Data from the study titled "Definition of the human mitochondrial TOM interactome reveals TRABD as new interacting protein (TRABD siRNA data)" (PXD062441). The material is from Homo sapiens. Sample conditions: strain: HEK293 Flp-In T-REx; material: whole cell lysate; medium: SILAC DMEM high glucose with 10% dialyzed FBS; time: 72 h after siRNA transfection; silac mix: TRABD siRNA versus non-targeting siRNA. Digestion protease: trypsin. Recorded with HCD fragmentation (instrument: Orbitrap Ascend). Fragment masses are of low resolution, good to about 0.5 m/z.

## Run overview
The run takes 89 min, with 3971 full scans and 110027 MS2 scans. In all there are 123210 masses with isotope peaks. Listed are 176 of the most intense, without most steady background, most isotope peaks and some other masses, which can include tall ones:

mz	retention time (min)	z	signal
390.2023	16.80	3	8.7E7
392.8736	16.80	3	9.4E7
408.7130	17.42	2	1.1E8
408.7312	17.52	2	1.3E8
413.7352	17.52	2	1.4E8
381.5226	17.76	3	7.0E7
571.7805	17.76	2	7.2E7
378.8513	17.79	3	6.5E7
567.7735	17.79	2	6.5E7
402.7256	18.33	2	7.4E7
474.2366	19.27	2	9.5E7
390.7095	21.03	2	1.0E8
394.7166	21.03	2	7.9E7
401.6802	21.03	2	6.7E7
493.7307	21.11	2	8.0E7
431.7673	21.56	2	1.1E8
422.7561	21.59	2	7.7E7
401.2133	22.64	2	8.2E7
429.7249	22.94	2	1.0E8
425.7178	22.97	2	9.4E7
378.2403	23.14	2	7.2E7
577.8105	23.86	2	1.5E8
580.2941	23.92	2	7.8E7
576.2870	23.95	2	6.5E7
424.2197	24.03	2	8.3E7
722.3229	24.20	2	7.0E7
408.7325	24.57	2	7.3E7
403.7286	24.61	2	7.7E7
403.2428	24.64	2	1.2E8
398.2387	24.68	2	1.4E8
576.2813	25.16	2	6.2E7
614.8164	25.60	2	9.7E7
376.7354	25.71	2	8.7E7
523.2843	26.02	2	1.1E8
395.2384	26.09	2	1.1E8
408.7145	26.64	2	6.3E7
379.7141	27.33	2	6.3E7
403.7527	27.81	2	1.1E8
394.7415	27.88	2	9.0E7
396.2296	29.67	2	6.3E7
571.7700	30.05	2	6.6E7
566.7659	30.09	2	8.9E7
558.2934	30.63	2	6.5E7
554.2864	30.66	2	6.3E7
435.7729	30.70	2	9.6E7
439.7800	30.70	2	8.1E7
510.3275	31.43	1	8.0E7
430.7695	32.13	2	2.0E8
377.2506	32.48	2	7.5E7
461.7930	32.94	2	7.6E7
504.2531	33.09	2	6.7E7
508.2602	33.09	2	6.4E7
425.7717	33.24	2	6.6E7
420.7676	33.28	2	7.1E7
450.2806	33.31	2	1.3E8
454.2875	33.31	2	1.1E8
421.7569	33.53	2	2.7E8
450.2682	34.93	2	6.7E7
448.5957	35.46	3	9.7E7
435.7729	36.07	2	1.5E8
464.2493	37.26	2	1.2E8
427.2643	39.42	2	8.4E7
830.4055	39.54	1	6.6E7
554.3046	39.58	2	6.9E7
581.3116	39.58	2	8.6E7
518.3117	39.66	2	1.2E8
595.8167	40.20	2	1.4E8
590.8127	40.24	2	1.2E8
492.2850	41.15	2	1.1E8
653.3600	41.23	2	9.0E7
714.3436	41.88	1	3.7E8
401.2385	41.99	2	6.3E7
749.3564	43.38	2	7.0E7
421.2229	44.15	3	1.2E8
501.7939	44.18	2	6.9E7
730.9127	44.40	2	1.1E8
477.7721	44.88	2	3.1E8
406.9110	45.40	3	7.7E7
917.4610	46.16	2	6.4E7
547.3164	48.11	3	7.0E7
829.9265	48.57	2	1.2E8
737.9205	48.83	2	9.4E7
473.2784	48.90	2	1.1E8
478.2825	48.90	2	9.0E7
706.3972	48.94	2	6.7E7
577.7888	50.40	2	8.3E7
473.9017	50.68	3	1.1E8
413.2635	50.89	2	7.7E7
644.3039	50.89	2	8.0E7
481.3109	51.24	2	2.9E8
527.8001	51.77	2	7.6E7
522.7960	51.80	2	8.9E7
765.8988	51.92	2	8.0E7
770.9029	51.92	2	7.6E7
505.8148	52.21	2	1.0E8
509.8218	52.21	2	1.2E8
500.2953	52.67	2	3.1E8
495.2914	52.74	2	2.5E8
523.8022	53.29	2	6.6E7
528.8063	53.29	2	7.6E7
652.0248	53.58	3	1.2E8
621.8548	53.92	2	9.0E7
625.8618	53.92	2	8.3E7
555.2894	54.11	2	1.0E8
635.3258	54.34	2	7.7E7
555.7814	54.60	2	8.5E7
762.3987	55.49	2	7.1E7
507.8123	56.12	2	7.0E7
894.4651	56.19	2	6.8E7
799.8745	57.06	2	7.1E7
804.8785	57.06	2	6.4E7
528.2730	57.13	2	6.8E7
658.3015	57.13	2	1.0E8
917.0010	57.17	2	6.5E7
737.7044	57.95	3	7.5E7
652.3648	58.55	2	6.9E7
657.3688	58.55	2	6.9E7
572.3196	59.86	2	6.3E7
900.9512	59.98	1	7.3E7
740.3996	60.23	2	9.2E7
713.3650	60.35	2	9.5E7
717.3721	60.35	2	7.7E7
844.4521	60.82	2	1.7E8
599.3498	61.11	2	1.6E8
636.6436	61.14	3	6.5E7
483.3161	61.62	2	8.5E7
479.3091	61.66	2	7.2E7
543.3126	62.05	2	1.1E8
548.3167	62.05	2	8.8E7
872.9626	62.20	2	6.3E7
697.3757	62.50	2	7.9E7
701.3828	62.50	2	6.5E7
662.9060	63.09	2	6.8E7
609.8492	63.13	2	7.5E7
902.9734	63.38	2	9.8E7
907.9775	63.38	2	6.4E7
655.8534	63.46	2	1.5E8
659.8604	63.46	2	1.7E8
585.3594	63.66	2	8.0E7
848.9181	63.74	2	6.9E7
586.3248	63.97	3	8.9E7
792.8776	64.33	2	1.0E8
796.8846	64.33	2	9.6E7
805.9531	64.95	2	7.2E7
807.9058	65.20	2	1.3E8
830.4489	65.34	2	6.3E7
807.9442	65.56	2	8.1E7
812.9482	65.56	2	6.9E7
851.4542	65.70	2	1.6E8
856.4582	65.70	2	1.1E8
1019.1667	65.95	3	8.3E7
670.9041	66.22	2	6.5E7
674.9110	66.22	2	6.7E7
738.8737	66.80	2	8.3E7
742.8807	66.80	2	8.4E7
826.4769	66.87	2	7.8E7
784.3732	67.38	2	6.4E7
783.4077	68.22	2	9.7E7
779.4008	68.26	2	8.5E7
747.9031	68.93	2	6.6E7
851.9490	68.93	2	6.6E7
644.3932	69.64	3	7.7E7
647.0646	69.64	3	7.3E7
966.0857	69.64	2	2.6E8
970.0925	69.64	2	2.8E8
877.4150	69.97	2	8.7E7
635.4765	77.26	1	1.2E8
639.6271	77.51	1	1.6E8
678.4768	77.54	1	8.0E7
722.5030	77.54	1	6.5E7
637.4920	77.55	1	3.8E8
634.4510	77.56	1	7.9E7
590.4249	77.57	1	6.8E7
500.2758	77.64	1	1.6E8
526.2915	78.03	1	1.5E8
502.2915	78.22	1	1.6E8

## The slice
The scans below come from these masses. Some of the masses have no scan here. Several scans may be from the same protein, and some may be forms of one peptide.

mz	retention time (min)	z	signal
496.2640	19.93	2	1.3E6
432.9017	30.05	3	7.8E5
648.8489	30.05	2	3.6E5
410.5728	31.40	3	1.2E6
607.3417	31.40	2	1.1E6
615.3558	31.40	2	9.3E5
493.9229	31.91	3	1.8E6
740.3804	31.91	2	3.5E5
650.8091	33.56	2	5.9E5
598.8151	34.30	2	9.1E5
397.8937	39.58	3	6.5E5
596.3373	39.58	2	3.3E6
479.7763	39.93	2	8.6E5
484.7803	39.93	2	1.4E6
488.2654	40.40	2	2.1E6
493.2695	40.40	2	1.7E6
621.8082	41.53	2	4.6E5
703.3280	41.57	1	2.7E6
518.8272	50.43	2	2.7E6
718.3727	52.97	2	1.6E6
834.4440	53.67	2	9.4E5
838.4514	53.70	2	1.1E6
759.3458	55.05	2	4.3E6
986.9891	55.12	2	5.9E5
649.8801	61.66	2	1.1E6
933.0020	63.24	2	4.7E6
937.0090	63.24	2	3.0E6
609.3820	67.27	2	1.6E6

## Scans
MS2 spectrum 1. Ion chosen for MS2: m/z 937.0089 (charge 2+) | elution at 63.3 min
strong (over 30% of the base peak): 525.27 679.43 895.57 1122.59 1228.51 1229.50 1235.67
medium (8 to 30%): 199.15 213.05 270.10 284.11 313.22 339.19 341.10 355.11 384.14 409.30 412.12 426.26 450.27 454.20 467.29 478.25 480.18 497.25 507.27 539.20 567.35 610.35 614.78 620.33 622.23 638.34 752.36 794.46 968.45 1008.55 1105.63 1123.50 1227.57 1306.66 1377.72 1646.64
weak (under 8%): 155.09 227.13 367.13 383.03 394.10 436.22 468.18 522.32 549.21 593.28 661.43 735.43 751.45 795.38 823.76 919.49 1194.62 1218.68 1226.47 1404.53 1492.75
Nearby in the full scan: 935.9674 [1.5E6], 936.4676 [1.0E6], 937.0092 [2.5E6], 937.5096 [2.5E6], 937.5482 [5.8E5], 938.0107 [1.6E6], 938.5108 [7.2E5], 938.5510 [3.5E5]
Putative peptide: LLGPDAAINLTDPDGALAK[Label:13C(6)15N(2)]
Conf.: 99%
From: Dynactin subunit 2 (DCTN2, Q13561)
Fragment annotation: y1 155.09; y3 339.19; y5 467.29; y7 679.43; y8 794.46; y9 895.57; y10 1008.55; y11 1122.59; y12 1235.67; y13 1306.66; y14 1377.72; y15 1492.75; b2 227.13; b3 284.11; b6 567.35; b7 638.34; b8 751.45; b12 1194.62; y5-NH3 450.27; y7-H2O 661.43; y11-NH3 1105.63; y12-NH3 1218.68; b5-H2O 478.25; b6-H2O 549.21; b7-H2O 620.33; a2 199.15; a7 610.35; y11 isotope 1123.50

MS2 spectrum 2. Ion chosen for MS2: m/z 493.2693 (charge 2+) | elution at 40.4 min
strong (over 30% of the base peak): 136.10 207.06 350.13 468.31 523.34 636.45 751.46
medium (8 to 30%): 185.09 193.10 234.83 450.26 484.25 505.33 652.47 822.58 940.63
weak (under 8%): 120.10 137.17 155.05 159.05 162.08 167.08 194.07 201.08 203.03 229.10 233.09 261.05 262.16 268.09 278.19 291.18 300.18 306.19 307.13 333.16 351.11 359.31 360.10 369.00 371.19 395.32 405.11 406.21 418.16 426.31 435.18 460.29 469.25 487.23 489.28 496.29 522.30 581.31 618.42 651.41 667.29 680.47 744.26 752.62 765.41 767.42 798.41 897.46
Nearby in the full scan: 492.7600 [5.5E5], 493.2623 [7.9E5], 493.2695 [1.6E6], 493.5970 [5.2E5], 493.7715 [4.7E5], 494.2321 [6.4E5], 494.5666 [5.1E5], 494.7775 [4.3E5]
Putative peptide: YADLPGIAR[Label:13C(6)15N(4)]
Conf.: 99%
From: Dynactin subunit 2 (DCTN2, Q13561)
Fragment annotation: y1 185.09; y4 426.31; y5 523.34; y5++ 262.16; y6 636.45; y7 751.46; y8 822.58; b3 350.13; y5-H2O 505.33; y6-H2O 618.42; a2 207.06; prec-H2O++ 484.25; b3 isotope 351.11; y7 isotope 752.62

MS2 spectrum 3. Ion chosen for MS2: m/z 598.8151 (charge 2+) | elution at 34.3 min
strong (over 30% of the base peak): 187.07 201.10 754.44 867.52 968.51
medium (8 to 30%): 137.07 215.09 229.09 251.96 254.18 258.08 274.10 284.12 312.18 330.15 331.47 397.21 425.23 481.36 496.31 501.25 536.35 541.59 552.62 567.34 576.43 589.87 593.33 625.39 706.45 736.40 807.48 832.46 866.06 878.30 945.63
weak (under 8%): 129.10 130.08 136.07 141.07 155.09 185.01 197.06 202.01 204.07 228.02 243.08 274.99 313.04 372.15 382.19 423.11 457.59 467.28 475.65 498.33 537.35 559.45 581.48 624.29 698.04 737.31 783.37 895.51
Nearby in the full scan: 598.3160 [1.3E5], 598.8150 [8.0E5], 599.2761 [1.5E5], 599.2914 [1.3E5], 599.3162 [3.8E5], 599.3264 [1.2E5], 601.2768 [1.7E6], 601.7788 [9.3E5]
Putative peptide: DLTLEENQVK[Label:13C(6)15N(2)]
Conf.: 99%
From: Structural maintenance of chromosomes protein 1A (SMC1A, Q14683)
Fragment annotation: y1 155.09; y2 254.18; y3 382.19; y4 496.31; y5 625.39; y6 754.44; y7 867.52; y8 968.51; y9++ 541.59; b2 229.09; b3 330.15; y1-H2O 137.07; y6-H2O 736.40; b3-H2O 312.18; b4-H2O 425.23; a2 201.10; prec-H2O++ 589.87

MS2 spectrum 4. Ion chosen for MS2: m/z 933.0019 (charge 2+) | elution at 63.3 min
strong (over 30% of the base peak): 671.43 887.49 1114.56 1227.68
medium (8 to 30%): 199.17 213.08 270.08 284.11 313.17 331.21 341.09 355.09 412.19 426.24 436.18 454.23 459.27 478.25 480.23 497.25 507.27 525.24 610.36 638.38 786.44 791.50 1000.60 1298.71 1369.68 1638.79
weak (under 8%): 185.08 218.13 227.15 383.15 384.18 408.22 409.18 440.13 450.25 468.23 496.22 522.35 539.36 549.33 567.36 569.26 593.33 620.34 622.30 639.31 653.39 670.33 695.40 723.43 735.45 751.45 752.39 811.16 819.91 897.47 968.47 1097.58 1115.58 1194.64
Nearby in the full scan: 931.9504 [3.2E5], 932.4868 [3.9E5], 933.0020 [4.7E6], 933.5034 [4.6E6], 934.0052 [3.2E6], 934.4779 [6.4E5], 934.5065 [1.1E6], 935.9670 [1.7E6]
Relative to scan 1, the neutral mass is about 8.01 Da lighter. Shared peaks include scan 1's b2, b3, b6, b7, b8 and b12. Moved by the same mass: that scan's y3 to 331.21, y5 to 459.27, y7 to 671.43, y8 to 786.44, y9 to 887.49.
Putative peptide: LLGPDAAINLTDPDGALAK
Conf.: 99%
From: Dynactin subunit 2 (DCTN2, Q13561)
Fragment annotation: y2 218.13; y3 331.21; y5 459.27; y7 671.43; y8 786.44; y9 887.49; y10 1000.60; y11 1114.56; y12 1227.68; y13 1298.71; y14 1369.68; y16++ 791.50; y17 1638.79; y17++ 819.91; b2 227.15; b3 284.11; b5 496.22; b6 567.36; b7 638.38; b8 751.45; b12 1194.64; y3-H2O 313.17; y4-H2O 384.18; y7-H2O 653.39; y11-NH3 1097.58; b5-H2O 478.25; b6-H2O 549.33; b7-H2O 620.34; a2 199.17; a5 468.23; a6 539.36; a7 610.36; a8 723.43; b7 isotope 639.31; y11 isotope 1115.58

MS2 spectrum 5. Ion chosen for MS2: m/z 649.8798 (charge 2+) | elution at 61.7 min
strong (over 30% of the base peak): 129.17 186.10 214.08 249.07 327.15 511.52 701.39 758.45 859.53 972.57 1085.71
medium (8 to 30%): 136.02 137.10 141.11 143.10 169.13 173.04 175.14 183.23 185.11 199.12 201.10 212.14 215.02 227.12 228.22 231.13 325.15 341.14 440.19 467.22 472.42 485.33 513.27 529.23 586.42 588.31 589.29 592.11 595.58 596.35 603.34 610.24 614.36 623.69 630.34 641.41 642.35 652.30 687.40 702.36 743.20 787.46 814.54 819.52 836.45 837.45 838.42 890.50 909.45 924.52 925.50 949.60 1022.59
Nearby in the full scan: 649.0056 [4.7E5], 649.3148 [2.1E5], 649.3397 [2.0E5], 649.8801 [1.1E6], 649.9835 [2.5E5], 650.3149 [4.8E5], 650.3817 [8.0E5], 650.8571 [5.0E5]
Putative peptide: NVLLTGATGFLGK[Label:13C(6)15N(2)]
Conf.: 99%
From: Fatty acyl-CoA reductase 1 (FAR1, Q8WVX9)
Fragment annotation: y2 212.14; y3 325.15; y4 472.42; y5 529.23; y6 630.34; y7 701.39; y8 758.45; y9 859.53; y10 972.57; y11 1085.71; b2 214.08; b3 327.15; b4 440.19; b7-NH3 652.30; a2 186.10; a5 513.27; y7 isotope 702.36

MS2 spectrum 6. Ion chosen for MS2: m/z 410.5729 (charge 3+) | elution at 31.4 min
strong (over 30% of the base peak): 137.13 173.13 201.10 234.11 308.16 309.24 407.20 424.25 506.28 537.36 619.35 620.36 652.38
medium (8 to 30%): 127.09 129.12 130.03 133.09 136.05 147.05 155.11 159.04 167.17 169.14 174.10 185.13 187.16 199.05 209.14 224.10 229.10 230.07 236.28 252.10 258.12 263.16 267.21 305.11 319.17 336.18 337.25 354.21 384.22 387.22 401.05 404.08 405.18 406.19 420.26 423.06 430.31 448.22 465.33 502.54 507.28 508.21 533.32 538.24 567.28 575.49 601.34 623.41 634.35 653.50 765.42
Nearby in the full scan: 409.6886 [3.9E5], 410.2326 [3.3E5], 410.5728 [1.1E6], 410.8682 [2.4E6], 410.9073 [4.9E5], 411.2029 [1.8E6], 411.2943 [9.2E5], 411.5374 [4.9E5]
Putative peptide: K[Label:13C(6)15N(2)]VTQLDLDGPK[Label:13C(6)15N(2)]
Conf.: 99%
From: 28 kDa heat- and acid-stable phosphoprotein (PDAP1, Q13442)
Fragment annotation: y1 155.11; y3 309.24; y4 424.25; y5 537.36; y6 652.38; y7 765.42; b2 236.28; b3 337.25; b3++ 169.14; b4 465.33; y1-H2O 137.13; y2-H2O 234.11; y4-NH3 407.20; y5 isotope 538.24; y6 isotope 653.50

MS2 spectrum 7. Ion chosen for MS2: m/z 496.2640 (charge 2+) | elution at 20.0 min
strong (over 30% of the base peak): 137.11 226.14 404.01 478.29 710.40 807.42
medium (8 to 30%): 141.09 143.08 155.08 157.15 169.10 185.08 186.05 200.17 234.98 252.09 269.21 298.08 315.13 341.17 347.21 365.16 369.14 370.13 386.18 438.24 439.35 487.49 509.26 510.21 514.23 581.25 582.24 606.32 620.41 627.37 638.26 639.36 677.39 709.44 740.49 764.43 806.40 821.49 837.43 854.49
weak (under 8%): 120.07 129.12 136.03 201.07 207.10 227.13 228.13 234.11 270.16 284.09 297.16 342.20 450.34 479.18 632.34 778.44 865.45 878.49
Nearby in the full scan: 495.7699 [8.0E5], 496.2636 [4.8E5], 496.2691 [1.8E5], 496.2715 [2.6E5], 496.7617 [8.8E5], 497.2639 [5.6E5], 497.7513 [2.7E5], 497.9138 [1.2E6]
Putative peptide: HNLLQAC[Carbamidomethyl]K[Label:13C(6)15N(2)]
Conf.: 99%
From: Structural maintenance of chromosomes protein 1A (SMC1A, Q14683)
Fragment annotation: y1 155.08; y2 315.13; y3 386.18; y4 514.23; y5 627.37; y6 740.49; y7 854.49; b2 252.09; b3 365.16; b4 478.29; b5 606.32; b6 677.39; b7 837.43; y1-H2O 137.11; y2-H2O 297.16; y2-NH3 298.08; y3-NH3 369.14; b2-H2O 234.11; b2-NH3 234.98; b3-H2O 347.21; a4 450.34; prec-H2O++ 487.49; b4 isotope 479.18

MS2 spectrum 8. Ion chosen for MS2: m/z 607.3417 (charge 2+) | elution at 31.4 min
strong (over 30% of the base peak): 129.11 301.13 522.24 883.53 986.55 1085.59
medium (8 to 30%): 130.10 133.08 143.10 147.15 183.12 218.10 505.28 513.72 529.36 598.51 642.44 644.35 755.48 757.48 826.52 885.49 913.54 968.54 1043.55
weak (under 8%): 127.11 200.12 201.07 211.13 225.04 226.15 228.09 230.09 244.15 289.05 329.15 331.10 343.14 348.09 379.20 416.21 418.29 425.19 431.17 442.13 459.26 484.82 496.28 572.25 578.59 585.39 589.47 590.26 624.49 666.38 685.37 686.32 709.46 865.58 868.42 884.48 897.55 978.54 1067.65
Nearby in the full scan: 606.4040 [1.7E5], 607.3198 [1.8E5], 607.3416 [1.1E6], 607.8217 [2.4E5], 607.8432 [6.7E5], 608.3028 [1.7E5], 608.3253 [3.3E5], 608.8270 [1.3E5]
Putative peptide: KVTQLDLDGPK
Conf.: 99%
From: 28 kDa heat- and acid-stable phosphoprotein (PDAP1, Q13442)
Fragment annotation: y1 147.15; y2 244.15; y3 301.13; y4 416.21; y5 529.36; y6 644.35; y7 757.48; y7++ 379.20; y8 885.49; y9 986.55; y10 1085.59; b2 228.09; b3 329.15; b6 685.37; b8 913.54; y1-H2O 129.11; y2-H2O 226.15; y8-NH3 868.42; y9-H2O 968.54; b2-NH3 211.13; a2 200.12; prec-H2O++ 598.51

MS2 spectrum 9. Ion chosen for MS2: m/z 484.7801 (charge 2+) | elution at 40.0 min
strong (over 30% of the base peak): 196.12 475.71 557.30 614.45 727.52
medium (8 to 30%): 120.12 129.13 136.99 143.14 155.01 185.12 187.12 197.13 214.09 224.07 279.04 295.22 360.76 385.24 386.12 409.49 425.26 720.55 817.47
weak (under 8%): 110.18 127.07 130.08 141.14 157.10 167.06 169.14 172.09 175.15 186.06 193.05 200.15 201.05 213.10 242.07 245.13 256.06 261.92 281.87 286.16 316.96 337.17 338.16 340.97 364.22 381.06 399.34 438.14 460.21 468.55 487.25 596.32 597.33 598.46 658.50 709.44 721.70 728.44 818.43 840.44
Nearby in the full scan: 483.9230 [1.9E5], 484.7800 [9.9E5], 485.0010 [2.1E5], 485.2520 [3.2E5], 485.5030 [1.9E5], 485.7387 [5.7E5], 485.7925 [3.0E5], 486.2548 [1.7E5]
Putative peptide: QIIGPFQR[Label:13C(6)15N(4)]
Conf.: 99%
From: Structural maintenance of chromosomes protein 1A (SMC1A, Q14683)
Fragment annotation: y1 185.12; y3 460.21; y4 557.30; y4++ 279.04; y5 614.45; y6 727.52; y7 840.44; b2 242.07; y1-H2O 167.06; y2-H2O 295.22; b2-H2O 224.07; b3-H2O 337.17; a2 214.09; prec-H2O++ 475.71; imm F 120.12; y6 isotope 728.44

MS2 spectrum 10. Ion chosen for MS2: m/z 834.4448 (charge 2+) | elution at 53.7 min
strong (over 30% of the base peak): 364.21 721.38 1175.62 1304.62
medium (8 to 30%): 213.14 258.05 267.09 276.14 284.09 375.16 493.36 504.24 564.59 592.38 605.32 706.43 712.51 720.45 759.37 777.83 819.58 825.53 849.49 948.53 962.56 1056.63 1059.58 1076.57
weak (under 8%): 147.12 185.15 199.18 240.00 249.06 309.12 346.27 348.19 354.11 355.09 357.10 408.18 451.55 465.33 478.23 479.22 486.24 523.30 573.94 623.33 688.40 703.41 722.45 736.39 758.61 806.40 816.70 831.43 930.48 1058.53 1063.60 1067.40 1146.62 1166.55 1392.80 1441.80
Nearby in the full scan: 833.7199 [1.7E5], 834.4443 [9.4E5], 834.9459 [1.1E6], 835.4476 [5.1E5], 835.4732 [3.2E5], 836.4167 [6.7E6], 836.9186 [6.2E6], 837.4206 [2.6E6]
Putative peptide: LLHEVQELTTEVEK
Conf.: 99%
From: Dynactin subunit 2 (DCTN2, Q13561)
Fragment annotation: y1 147.12; y2 276.14; y3 375.16; y4 504.24; y5 605.32; y6 706.43; y7 819.58; y8 948.53; y9 1076.57; y10 1175.62; y11 1304.62; y12 1441.80; y12++ 721.38; y13++ 777.83; b3 364.21; b4 493.36; b5 592.38; b6 720.45; b7 849.49; b8 962.56; b9 1063.60; b12 1392.80; y4-H2O 486.24; y6-H2O 688.40; y8-H2O 930.48; y9-H2O 1058.53; y9-NH3 1059.58; y12-H2O++ 712.51; b3-H2O 346.27; b6-NH3 703.41; b7-H2O 831.43; b10-H2O 1146.62; a2 199.18; a4 465.33; prec-H2O++ 825.53

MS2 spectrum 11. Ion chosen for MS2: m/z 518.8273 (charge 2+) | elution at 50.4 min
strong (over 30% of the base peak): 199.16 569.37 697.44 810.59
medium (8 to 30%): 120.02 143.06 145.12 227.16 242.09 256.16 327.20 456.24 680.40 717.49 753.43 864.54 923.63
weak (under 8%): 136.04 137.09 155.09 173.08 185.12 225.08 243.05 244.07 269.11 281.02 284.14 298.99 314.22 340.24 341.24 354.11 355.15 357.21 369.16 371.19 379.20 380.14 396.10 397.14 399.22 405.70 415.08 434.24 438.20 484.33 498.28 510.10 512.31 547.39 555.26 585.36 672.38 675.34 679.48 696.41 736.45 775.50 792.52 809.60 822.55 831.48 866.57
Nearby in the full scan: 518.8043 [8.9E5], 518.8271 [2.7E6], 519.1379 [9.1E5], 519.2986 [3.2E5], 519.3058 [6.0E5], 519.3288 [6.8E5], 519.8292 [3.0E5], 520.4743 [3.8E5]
Putative peptide: LLLQLEATK[Label:13C(6)15N(2)]
Conf.: 99%
From: Dynactin subunit 2 (DCTN2, Q13561)
Fragment annotation: y1 155.09; y2 256.16; y3 327.20; y4 456.24; y5 569.37; y6 697.44; y7 810.59; y8 923.63; b2 227.16; b3 340.24; y1-H2O 137.09; y4-H2O 438.20; y6-H2O 679.48; y6-NH3 680.40; y7-H2O 792.52; b8-H2O 864.54; a2 199.16; a7 753.43

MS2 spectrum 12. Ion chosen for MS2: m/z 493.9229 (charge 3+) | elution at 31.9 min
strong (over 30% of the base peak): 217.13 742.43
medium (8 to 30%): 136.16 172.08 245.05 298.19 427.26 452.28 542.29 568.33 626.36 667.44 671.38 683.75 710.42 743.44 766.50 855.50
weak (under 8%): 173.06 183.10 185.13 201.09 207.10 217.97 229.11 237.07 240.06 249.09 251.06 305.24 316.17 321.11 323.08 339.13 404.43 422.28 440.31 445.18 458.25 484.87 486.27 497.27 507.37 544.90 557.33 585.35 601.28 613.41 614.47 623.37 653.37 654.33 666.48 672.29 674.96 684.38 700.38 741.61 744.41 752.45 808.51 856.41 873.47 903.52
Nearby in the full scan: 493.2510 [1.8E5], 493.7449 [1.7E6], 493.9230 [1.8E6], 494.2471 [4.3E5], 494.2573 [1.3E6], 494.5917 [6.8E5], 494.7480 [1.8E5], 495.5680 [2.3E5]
Putative peptide: LDYGQHVVAGTPGR[Label:13C(6)15N(4)]
Conf.: 99%
From: Eukaryotic initiation factor 4A-III (EIF4A3, P38919)
Fragment annotation: y1 185.13; y3 339.13; y4 440.31; y5 497.27; y6 568.33; y7 667.44; y8 766.50; y9 903.52; y9++ 452.28; y11++ 544.90; y12++ 626.36; y13++ 683.75; b2 229.11; y4-H2O 422.28; a2 201.09; imm Y 136.16

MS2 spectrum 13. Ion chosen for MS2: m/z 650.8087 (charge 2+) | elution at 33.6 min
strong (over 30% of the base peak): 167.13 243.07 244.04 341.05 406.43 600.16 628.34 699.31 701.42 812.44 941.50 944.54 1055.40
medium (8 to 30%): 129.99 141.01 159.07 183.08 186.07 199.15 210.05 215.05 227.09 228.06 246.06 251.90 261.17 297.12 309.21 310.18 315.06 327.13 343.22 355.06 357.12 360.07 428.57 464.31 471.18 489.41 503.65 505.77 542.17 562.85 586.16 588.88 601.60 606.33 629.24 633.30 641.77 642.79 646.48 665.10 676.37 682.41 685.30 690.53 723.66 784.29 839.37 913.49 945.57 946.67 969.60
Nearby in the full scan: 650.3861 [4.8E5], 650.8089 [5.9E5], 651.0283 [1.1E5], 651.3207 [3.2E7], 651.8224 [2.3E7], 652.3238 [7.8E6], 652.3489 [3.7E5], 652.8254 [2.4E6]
Putative peptide: [Carbamidomethyl]-HC[Carbamidomethyl]NMVLENVK
Conf.: 75%
Close rivals: H[Carbamidomethyl]C[Carbamidomethyl]NMVLENVK, 15%
From: Small nuclear ribonucleoprotein Sm D2 (SNRPD2, P62316)
Fragment annotation, assuming the first: y2 246.06; y3 360.07; y4 489.41; y6 701.42; y8 946.67; b2 355.06; b4 600.16; b5 699.31; b6 812.44; b7 941.50; b8 1055.40; y3-NH3 343.22; a1 167.13; a2 327.13; y4-H2O or b7++ 471.18; prec-H2O++ 641.77

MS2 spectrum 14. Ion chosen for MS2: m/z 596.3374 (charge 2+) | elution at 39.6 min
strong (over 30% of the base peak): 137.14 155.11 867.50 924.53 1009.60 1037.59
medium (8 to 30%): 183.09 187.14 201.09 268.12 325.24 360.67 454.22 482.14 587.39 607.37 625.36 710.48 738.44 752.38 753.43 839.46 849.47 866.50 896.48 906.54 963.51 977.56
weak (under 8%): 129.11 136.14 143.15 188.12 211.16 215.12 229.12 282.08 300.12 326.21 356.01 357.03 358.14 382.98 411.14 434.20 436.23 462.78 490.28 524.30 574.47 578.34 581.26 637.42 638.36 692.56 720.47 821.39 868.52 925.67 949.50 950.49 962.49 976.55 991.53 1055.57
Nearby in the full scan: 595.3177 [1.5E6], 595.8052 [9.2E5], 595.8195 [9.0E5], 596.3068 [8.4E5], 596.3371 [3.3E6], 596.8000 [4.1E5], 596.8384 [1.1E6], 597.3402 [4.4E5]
Putative peptide: R[Label:13C(6)15N(4)]DELTLEGIK[Label:13C(6)15N(2)]
Conf.: 99%
From: Eukaryotic initiation factor 4A-III (EIF4A3, P38919)
Fragment annotation: y1 155.11; y2 268.12; y3 325.24; y4 454.22; b2 282.08; b3 411.14; b4 524.30; b5 625.36; b6 738.44; b7 867.50; b8 924.53; b9 1037.59; y1-H2O 137.14; y4-H2O 436.23; b5-H2O 607.37; b6-H2O 720.47; b7-H2O 849.47; b8-H2O 906.54; a6 710.48; a7 839.46; a8 896.48; a9 1009.60; prec-H2O++ 587.39; b7 isotope 868.52; b8 isotope 925.67

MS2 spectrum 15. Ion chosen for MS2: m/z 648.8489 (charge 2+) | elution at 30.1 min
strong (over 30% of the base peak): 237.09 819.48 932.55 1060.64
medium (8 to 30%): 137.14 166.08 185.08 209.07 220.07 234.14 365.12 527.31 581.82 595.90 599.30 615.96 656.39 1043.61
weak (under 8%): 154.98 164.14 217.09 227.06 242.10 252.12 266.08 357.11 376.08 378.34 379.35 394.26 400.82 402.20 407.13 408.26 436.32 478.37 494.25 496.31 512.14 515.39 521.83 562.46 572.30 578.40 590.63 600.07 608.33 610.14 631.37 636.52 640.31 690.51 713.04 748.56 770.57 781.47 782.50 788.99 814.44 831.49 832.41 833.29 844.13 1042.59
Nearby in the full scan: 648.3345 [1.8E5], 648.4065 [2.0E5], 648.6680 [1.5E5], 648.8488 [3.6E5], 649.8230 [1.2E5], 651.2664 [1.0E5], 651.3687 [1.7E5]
Putative peptide: VHQLYETIQR[Label:13C(6)15N(4)]
Conf.: 99%
From: Dynactin subunit 2 (DCTN2, Q13561)
Fragment annotation: y1 185.08; y4 527.31; y5 656.39; y6 819.48; y7 932.55; y8 1060.64; y9++ 599.30; b2 237.09; b3 365.12; b4 478.37; b6 770.57; y8-H2O 1042.59; y8-NH3 1043.61; a2 209.07

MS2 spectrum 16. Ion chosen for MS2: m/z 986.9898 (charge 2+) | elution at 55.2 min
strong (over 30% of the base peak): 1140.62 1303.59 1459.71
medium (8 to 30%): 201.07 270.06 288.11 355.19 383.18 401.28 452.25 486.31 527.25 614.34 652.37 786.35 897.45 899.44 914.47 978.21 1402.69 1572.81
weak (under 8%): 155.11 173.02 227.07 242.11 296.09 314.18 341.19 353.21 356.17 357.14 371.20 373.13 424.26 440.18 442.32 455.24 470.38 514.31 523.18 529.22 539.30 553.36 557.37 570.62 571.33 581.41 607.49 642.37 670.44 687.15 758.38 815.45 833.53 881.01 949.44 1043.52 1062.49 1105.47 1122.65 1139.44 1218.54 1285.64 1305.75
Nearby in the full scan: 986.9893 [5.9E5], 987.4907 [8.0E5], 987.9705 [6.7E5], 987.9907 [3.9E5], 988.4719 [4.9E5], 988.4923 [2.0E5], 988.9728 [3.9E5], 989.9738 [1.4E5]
Putative peptide: AESLIGVYPEQGDC[Carbamidomethyl]VISK[Label:13C(6)15N(2)]
Conf.: 99%
From: Structural maintenance of chromosomes protein 1A (SMC1A, Q14683)
Fragment annotation: y1 155.11; y2 242.11; y3 355.19; y5 614.34; y7 786.35; y8 914.47; y9 1043.52; y10 1140.62; y11 1303.59; y12 1402.69; y13 1459.71; y14 1572.81; b2 201.07; b3 288.11; b4 401.28; b5 514.31; b6 571.33; b7 670.44; b8 833.53; y8-NH3 897.45; y10-H2O 1122.65; y11-H2O 1285.64; b3-H2O 270.06; b4-H2O 383.18; b6-H2O 553.36; b7-H2O 652.37; b8-H2O 815.45; a2 173.02; a4 373.13; a5 486.31; a7 642.37; prec-H2O++ 978.21; y3 isotope 356.17

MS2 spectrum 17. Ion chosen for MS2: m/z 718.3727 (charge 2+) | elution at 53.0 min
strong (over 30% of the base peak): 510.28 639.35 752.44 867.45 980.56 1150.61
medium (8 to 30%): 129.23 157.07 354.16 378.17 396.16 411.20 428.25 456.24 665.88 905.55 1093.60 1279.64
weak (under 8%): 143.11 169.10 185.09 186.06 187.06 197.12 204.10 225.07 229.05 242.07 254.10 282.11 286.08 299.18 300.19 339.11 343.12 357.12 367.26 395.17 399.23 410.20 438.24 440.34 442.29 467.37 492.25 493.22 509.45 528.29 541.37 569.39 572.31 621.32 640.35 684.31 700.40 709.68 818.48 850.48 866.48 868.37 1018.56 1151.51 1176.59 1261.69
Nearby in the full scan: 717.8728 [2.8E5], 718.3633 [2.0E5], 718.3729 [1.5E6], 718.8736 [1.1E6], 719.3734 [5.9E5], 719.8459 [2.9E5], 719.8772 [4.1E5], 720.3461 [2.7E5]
Putative peptide: GVEGLIDIENPNR[Label:13C(6)15N(4)]
Conf.: 99%
From: 28 kDa heat- and acid-stable phosphoprotein (PDAP1, Q13442)
Fragment annotation: y1 185.09; y2 299.18; y3 396.16; y4 510.28; y5 639.35; y6 752.44; y7 867.45; y8 980.56; y9 1093.60; y10 1150.61; y11 1279.64; b2 157.07; b3 286.08; b4 343.12; b5 456.24; b6 569.39; b7 684.31; y2-NH3 282.11; y3-H2O 378.17; y4-H2O 492.25; y5-H2O 621.32; y7-NH3 850.48; y11-H2O 1261.69; b5-H2O 438.24; a2 129.23; a5 428.25; a6 541.37; y7 isotope 868.37; y10 isotope 1151.51

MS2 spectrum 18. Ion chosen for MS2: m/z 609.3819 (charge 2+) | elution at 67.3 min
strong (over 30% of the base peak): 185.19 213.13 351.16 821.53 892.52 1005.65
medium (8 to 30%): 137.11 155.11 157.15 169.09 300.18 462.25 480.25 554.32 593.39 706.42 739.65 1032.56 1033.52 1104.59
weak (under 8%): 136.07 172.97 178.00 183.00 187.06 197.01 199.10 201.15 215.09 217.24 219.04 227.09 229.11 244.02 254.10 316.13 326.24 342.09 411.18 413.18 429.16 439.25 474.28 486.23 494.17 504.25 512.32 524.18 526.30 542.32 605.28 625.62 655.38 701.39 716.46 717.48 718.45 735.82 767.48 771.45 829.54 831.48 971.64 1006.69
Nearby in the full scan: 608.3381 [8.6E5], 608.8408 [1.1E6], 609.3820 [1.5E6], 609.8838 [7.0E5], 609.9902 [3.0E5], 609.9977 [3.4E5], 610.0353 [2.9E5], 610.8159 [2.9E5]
Putative peptide: LVLADLLEPVK[Label:13C(6)15N(2)]
Conf.: 99%
From: U3 small nucleolar RNA-associated protein 14 homolog A (UTP14A, Q9BVJ6)
Fragment annotation: y1 155.11; y2 254.10; y3 351.16; y4 480.25; y5 593.39; y6 706.42; y7 821.53; y7++ 411.18; y8 892.52; y9 1005.65; y10 1104.59; b2 213.13; b3 326.24; b5 512.32; y1-H2O 137.11; y4-H2O 462.25; a2 185.19; y9 isotope 1006.69

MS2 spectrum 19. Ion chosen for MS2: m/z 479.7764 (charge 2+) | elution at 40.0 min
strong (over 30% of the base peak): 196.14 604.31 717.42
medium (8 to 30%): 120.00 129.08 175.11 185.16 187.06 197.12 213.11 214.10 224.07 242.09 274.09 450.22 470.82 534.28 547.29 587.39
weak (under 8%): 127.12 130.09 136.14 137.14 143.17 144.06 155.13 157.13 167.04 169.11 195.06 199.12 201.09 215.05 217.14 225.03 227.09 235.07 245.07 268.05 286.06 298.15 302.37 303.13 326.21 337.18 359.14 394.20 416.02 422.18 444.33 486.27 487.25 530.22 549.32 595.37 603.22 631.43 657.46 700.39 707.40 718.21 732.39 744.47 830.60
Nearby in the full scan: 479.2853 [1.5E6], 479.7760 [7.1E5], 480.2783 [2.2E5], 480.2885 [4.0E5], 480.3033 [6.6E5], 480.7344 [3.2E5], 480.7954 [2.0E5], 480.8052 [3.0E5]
Compared with scan 9, this peptide measures about 10.01 Da lighter. Recurring here: that scan's b2. Shifted by that mass, divided by the ion's charge: that scan's y1 to 175.11, y3 to 450.22, y4 to 547.29, y4++ to 274.09, y5 to 604.31.
Putative peptide: QIIGPFQR
Conf.: 99%
From: Structural maintenance of chromosomes protein 1A (SMC1A, Q14683)
Fragment annotation: y1 175.11; y2 303.13; y3 450.22; y4 547.29; y4++ 274.09; y5 604.31; y6 717.42; b2 242.09; y1-H2O 157.13; y4-NH3 530.22; y6-NH3 700.39; b2-H2O 224.07; b3-H2O 337.18; b4-H2O 394.20; a2 214.10; prec-H2O++ 470.82; imm F 120.00

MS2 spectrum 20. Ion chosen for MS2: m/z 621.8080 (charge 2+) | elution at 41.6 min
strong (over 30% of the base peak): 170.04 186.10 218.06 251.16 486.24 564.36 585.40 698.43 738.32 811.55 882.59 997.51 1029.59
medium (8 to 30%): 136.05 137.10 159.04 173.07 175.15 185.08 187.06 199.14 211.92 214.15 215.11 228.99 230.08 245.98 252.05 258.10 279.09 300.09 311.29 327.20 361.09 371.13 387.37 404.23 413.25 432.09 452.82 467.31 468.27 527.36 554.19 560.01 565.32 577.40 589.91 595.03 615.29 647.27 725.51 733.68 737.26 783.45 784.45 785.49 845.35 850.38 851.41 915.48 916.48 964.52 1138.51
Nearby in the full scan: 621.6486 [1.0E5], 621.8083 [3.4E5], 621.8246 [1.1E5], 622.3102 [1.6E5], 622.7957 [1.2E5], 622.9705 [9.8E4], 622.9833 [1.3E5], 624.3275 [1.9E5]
Putative peptide: NMDAIIVDSEK[Label:13C(6)15N(2)]
Conf.: 99%
From: Structural maintenance of chromosomes protein 1A (SMC1A, Q14683)
Fragment annotation: y3 371.13; y4 486.24; y5 585.40; y6 698.43; y7 811.55; y8 882.59; y9 997.51; b2 245.98; b3 361.09; b4 432.09; y1-H2O 137.10; y4-H2O 468.27; b2-NH3 228.99; b5-H2O 527.36; a2 218.06; a4 404.23

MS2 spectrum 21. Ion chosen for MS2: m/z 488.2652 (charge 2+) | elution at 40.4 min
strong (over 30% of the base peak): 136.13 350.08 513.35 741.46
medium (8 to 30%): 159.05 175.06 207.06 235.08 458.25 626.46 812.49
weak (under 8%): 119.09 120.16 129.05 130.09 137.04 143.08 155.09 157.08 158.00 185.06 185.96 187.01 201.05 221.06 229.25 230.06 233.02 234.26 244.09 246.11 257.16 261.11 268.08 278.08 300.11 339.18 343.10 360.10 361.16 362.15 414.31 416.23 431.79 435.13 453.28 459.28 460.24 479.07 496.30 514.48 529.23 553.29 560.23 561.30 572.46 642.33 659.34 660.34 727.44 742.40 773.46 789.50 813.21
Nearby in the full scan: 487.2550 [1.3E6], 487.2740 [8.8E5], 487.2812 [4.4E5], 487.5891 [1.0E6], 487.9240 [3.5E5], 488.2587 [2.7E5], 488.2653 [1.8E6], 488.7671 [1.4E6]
Against scan 2, the neutral mass is about 10.01 Da lighter. Recurring here: that scan's b3. Moved by the same mass, divided by the ion's charge: that scan's y1 to 175.06, y4 to 416.23, y5 to 513.35, y5++ to 257.16, y6 to 626.46.
Putative peptide: YADLPGIAR
Conf.: 99%
From: Dynactin subunit 2 (DCTN2, Q13561)
Fragment annotation: y1 175.06; y2 246.11; y4 416.23; y5 513.35; y5++ 257.16; y6 626.46; y7 741.46; y8 812.49; b2 235.08; b3 350.08; b5 560.23; y5-NH3 496.30; a2 207.06; a8 773.46; y5 isotope 514.48; y7 isotope 742.40

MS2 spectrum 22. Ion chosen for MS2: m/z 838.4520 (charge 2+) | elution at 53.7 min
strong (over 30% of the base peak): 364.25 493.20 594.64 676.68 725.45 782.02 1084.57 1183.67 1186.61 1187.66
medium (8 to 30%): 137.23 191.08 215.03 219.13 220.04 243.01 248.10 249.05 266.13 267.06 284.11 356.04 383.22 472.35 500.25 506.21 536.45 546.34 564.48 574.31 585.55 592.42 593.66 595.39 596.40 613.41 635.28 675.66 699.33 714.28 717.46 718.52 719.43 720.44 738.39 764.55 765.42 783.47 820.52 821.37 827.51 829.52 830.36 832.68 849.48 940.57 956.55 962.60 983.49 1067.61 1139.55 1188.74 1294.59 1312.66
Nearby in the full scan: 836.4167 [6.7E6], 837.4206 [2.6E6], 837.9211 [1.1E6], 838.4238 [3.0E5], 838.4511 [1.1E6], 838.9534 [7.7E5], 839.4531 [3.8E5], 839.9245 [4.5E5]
Against scan 10, the neutral mass is about 8.01 Da heavier. Shared peaks include scan 10's b3, b4, b6, b7 and b8. Moved by the same mass: scan 10's y2 to 284.11, y3 to 383.22, y5 to 613.41, y6 to 714.28, y7 to 827.51.
Putative peptide: LLHEVQELTTEVEK[Label:13C(6)15N(2)]
Conf.: 99%
From: Dynactin subunit 2 (DCTN2, Q13561)
Fragment annotation: y2 284.11; y3 383.22; y5 613.41; y6 714.28; y7 827.51; y8 956.55; y9 1084.57; y10 1183.67; y11 1312.66; y12++ 725.45; y13++ 782.02; b3 364.25; b4 493.20; b6 720.44; b7 849.48; b8 962.60; y2-H2O 266.13; b5-H2O 574.31; b5 or y10++ 592.42; prec-H2O++ 829.52

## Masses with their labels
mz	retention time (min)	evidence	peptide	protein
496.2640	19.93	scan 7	HNLLQAC[Carbamidomethyl]K[Label:13C(6)15N(2)]	SMC1A
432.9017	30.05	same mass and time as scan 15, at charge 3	VHQLYETIQR[Label:13C(6)15N(4)]	DCTN2
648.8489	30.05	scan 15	VHQLYETIQR[Label:13C(6)15N(4)]	DCTN2
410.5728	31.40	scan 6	K[Label:13C(6)15N(2)]VTQLDLDGPK[Label:13C(6)15N(2)]	PDAP1
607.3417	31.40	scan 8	KVTQLDLDGPK	PDAP1
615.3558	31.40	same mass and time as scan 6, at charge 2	K[Label:13C(6)15N(2)]VTQLDLDGPK[Label:13C(6)15N(2)]	PDAP1
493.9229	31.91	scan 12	LDYGQHVVAGTPGR[Label:13C(6)15N(4)]	EIF4A3
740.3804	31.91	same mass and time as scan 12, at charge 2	LDYGQHVVAGTPGR[Label:13C(6)15N(4)]	EIF4A3
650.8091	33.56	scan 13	[Carbamidomethyl]-HC[Carbamidomethyl]NMVLENVK (site uncertain)	SNRPD2
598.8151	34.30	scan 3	DLTLEENQVK[Label:13C(6)15N(2)]	SMC1A
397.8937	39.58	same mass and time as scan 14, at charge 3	R[Label:13C(6)15N(4)]DELTLEGIK[Label:13C(6)15N(2)]	EIF4A3
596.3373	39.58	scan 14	R[Label:13C(6)15N(4)]DELTLEGIK[Label:13C(6)15N(2)]	EIF4A3
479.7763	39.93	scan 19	QIIGPFQR	SMC1A
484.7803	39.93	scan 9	QIIGPFQR[Label:13C(6)15N(4)]	SMC1A
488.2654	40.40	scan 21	YADLPGIAR	DCTN2
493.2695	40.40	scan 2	YADLPGIAR[Label:13C(6)15N(4)]	DCTN2
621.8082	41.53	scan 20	NMDAIIVDSEK[Label:13C(6)15N(2)]	SMC1A
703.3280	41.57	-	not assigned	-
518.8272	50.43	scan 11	LLLQLEATK[Label:13C(6)15N(2)]	DCTN2
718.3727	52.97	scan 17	GVEGLIDIENPNR[Label:13C(6)15N(4)]	PDAP1
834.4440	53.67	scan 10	LLHEVQELTTEVEK	DCTN2
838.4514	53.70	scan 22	LLHEVQELTTEVEK[Label:13C(6)15N(2)]	DCTN2
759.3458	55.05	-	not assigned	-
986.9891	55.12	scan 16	AESLIGVYPEQGDC[Carbamidomethyl]VISK[Label:13C(6)15N(2)]	SMC1A
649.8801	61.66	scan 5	NVLLTGATGFLGK[Label:13C(6)15N(2)]	FAR1
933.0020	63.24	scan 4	LLGPDAAINLTDPDGALAK	DCTN2
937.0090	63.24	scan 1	LLGPDAAINLTDPDGALAK[Label:13C(6)15N(2)]	DCTN2
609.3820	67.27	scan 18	LVLADLLEPVK[Label:13C(6)15N(2)]	UTP14A

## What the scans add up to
- Scans 1, 2, 4, 10, 11, 15, 21 and 22: 5 peptides of Dynactin subunit 2 (DCTN2, Q13561). These scans cover residues 6-14, 106-119, 157-175, 177-185 and 309-318 of its 401 residues.
- Scans 3, 7, 9, 16, 19 and 20: 5 peptides of Structural maintenance of chromosomes protein 1A (SMC1A, Q14683). These scans cover residues 19-26, 364-373, 541-551, 927-934 and 1197-1214 of its 1233 residues.
- Scans 6, 8 and 17: 2 peptides of 28 kDa heat- and acid-stable phosphoprotein (PDAP1, Q13442). These scans cover residues 76-88 and 95-105 of its 181 residues.
- Scans 12 and 14: 2 peptides of Eukaryotic initiation factor 4A-III (EIF4A3, P38919). These scans cover residues 153-166 and 243-252 of its 411 residues.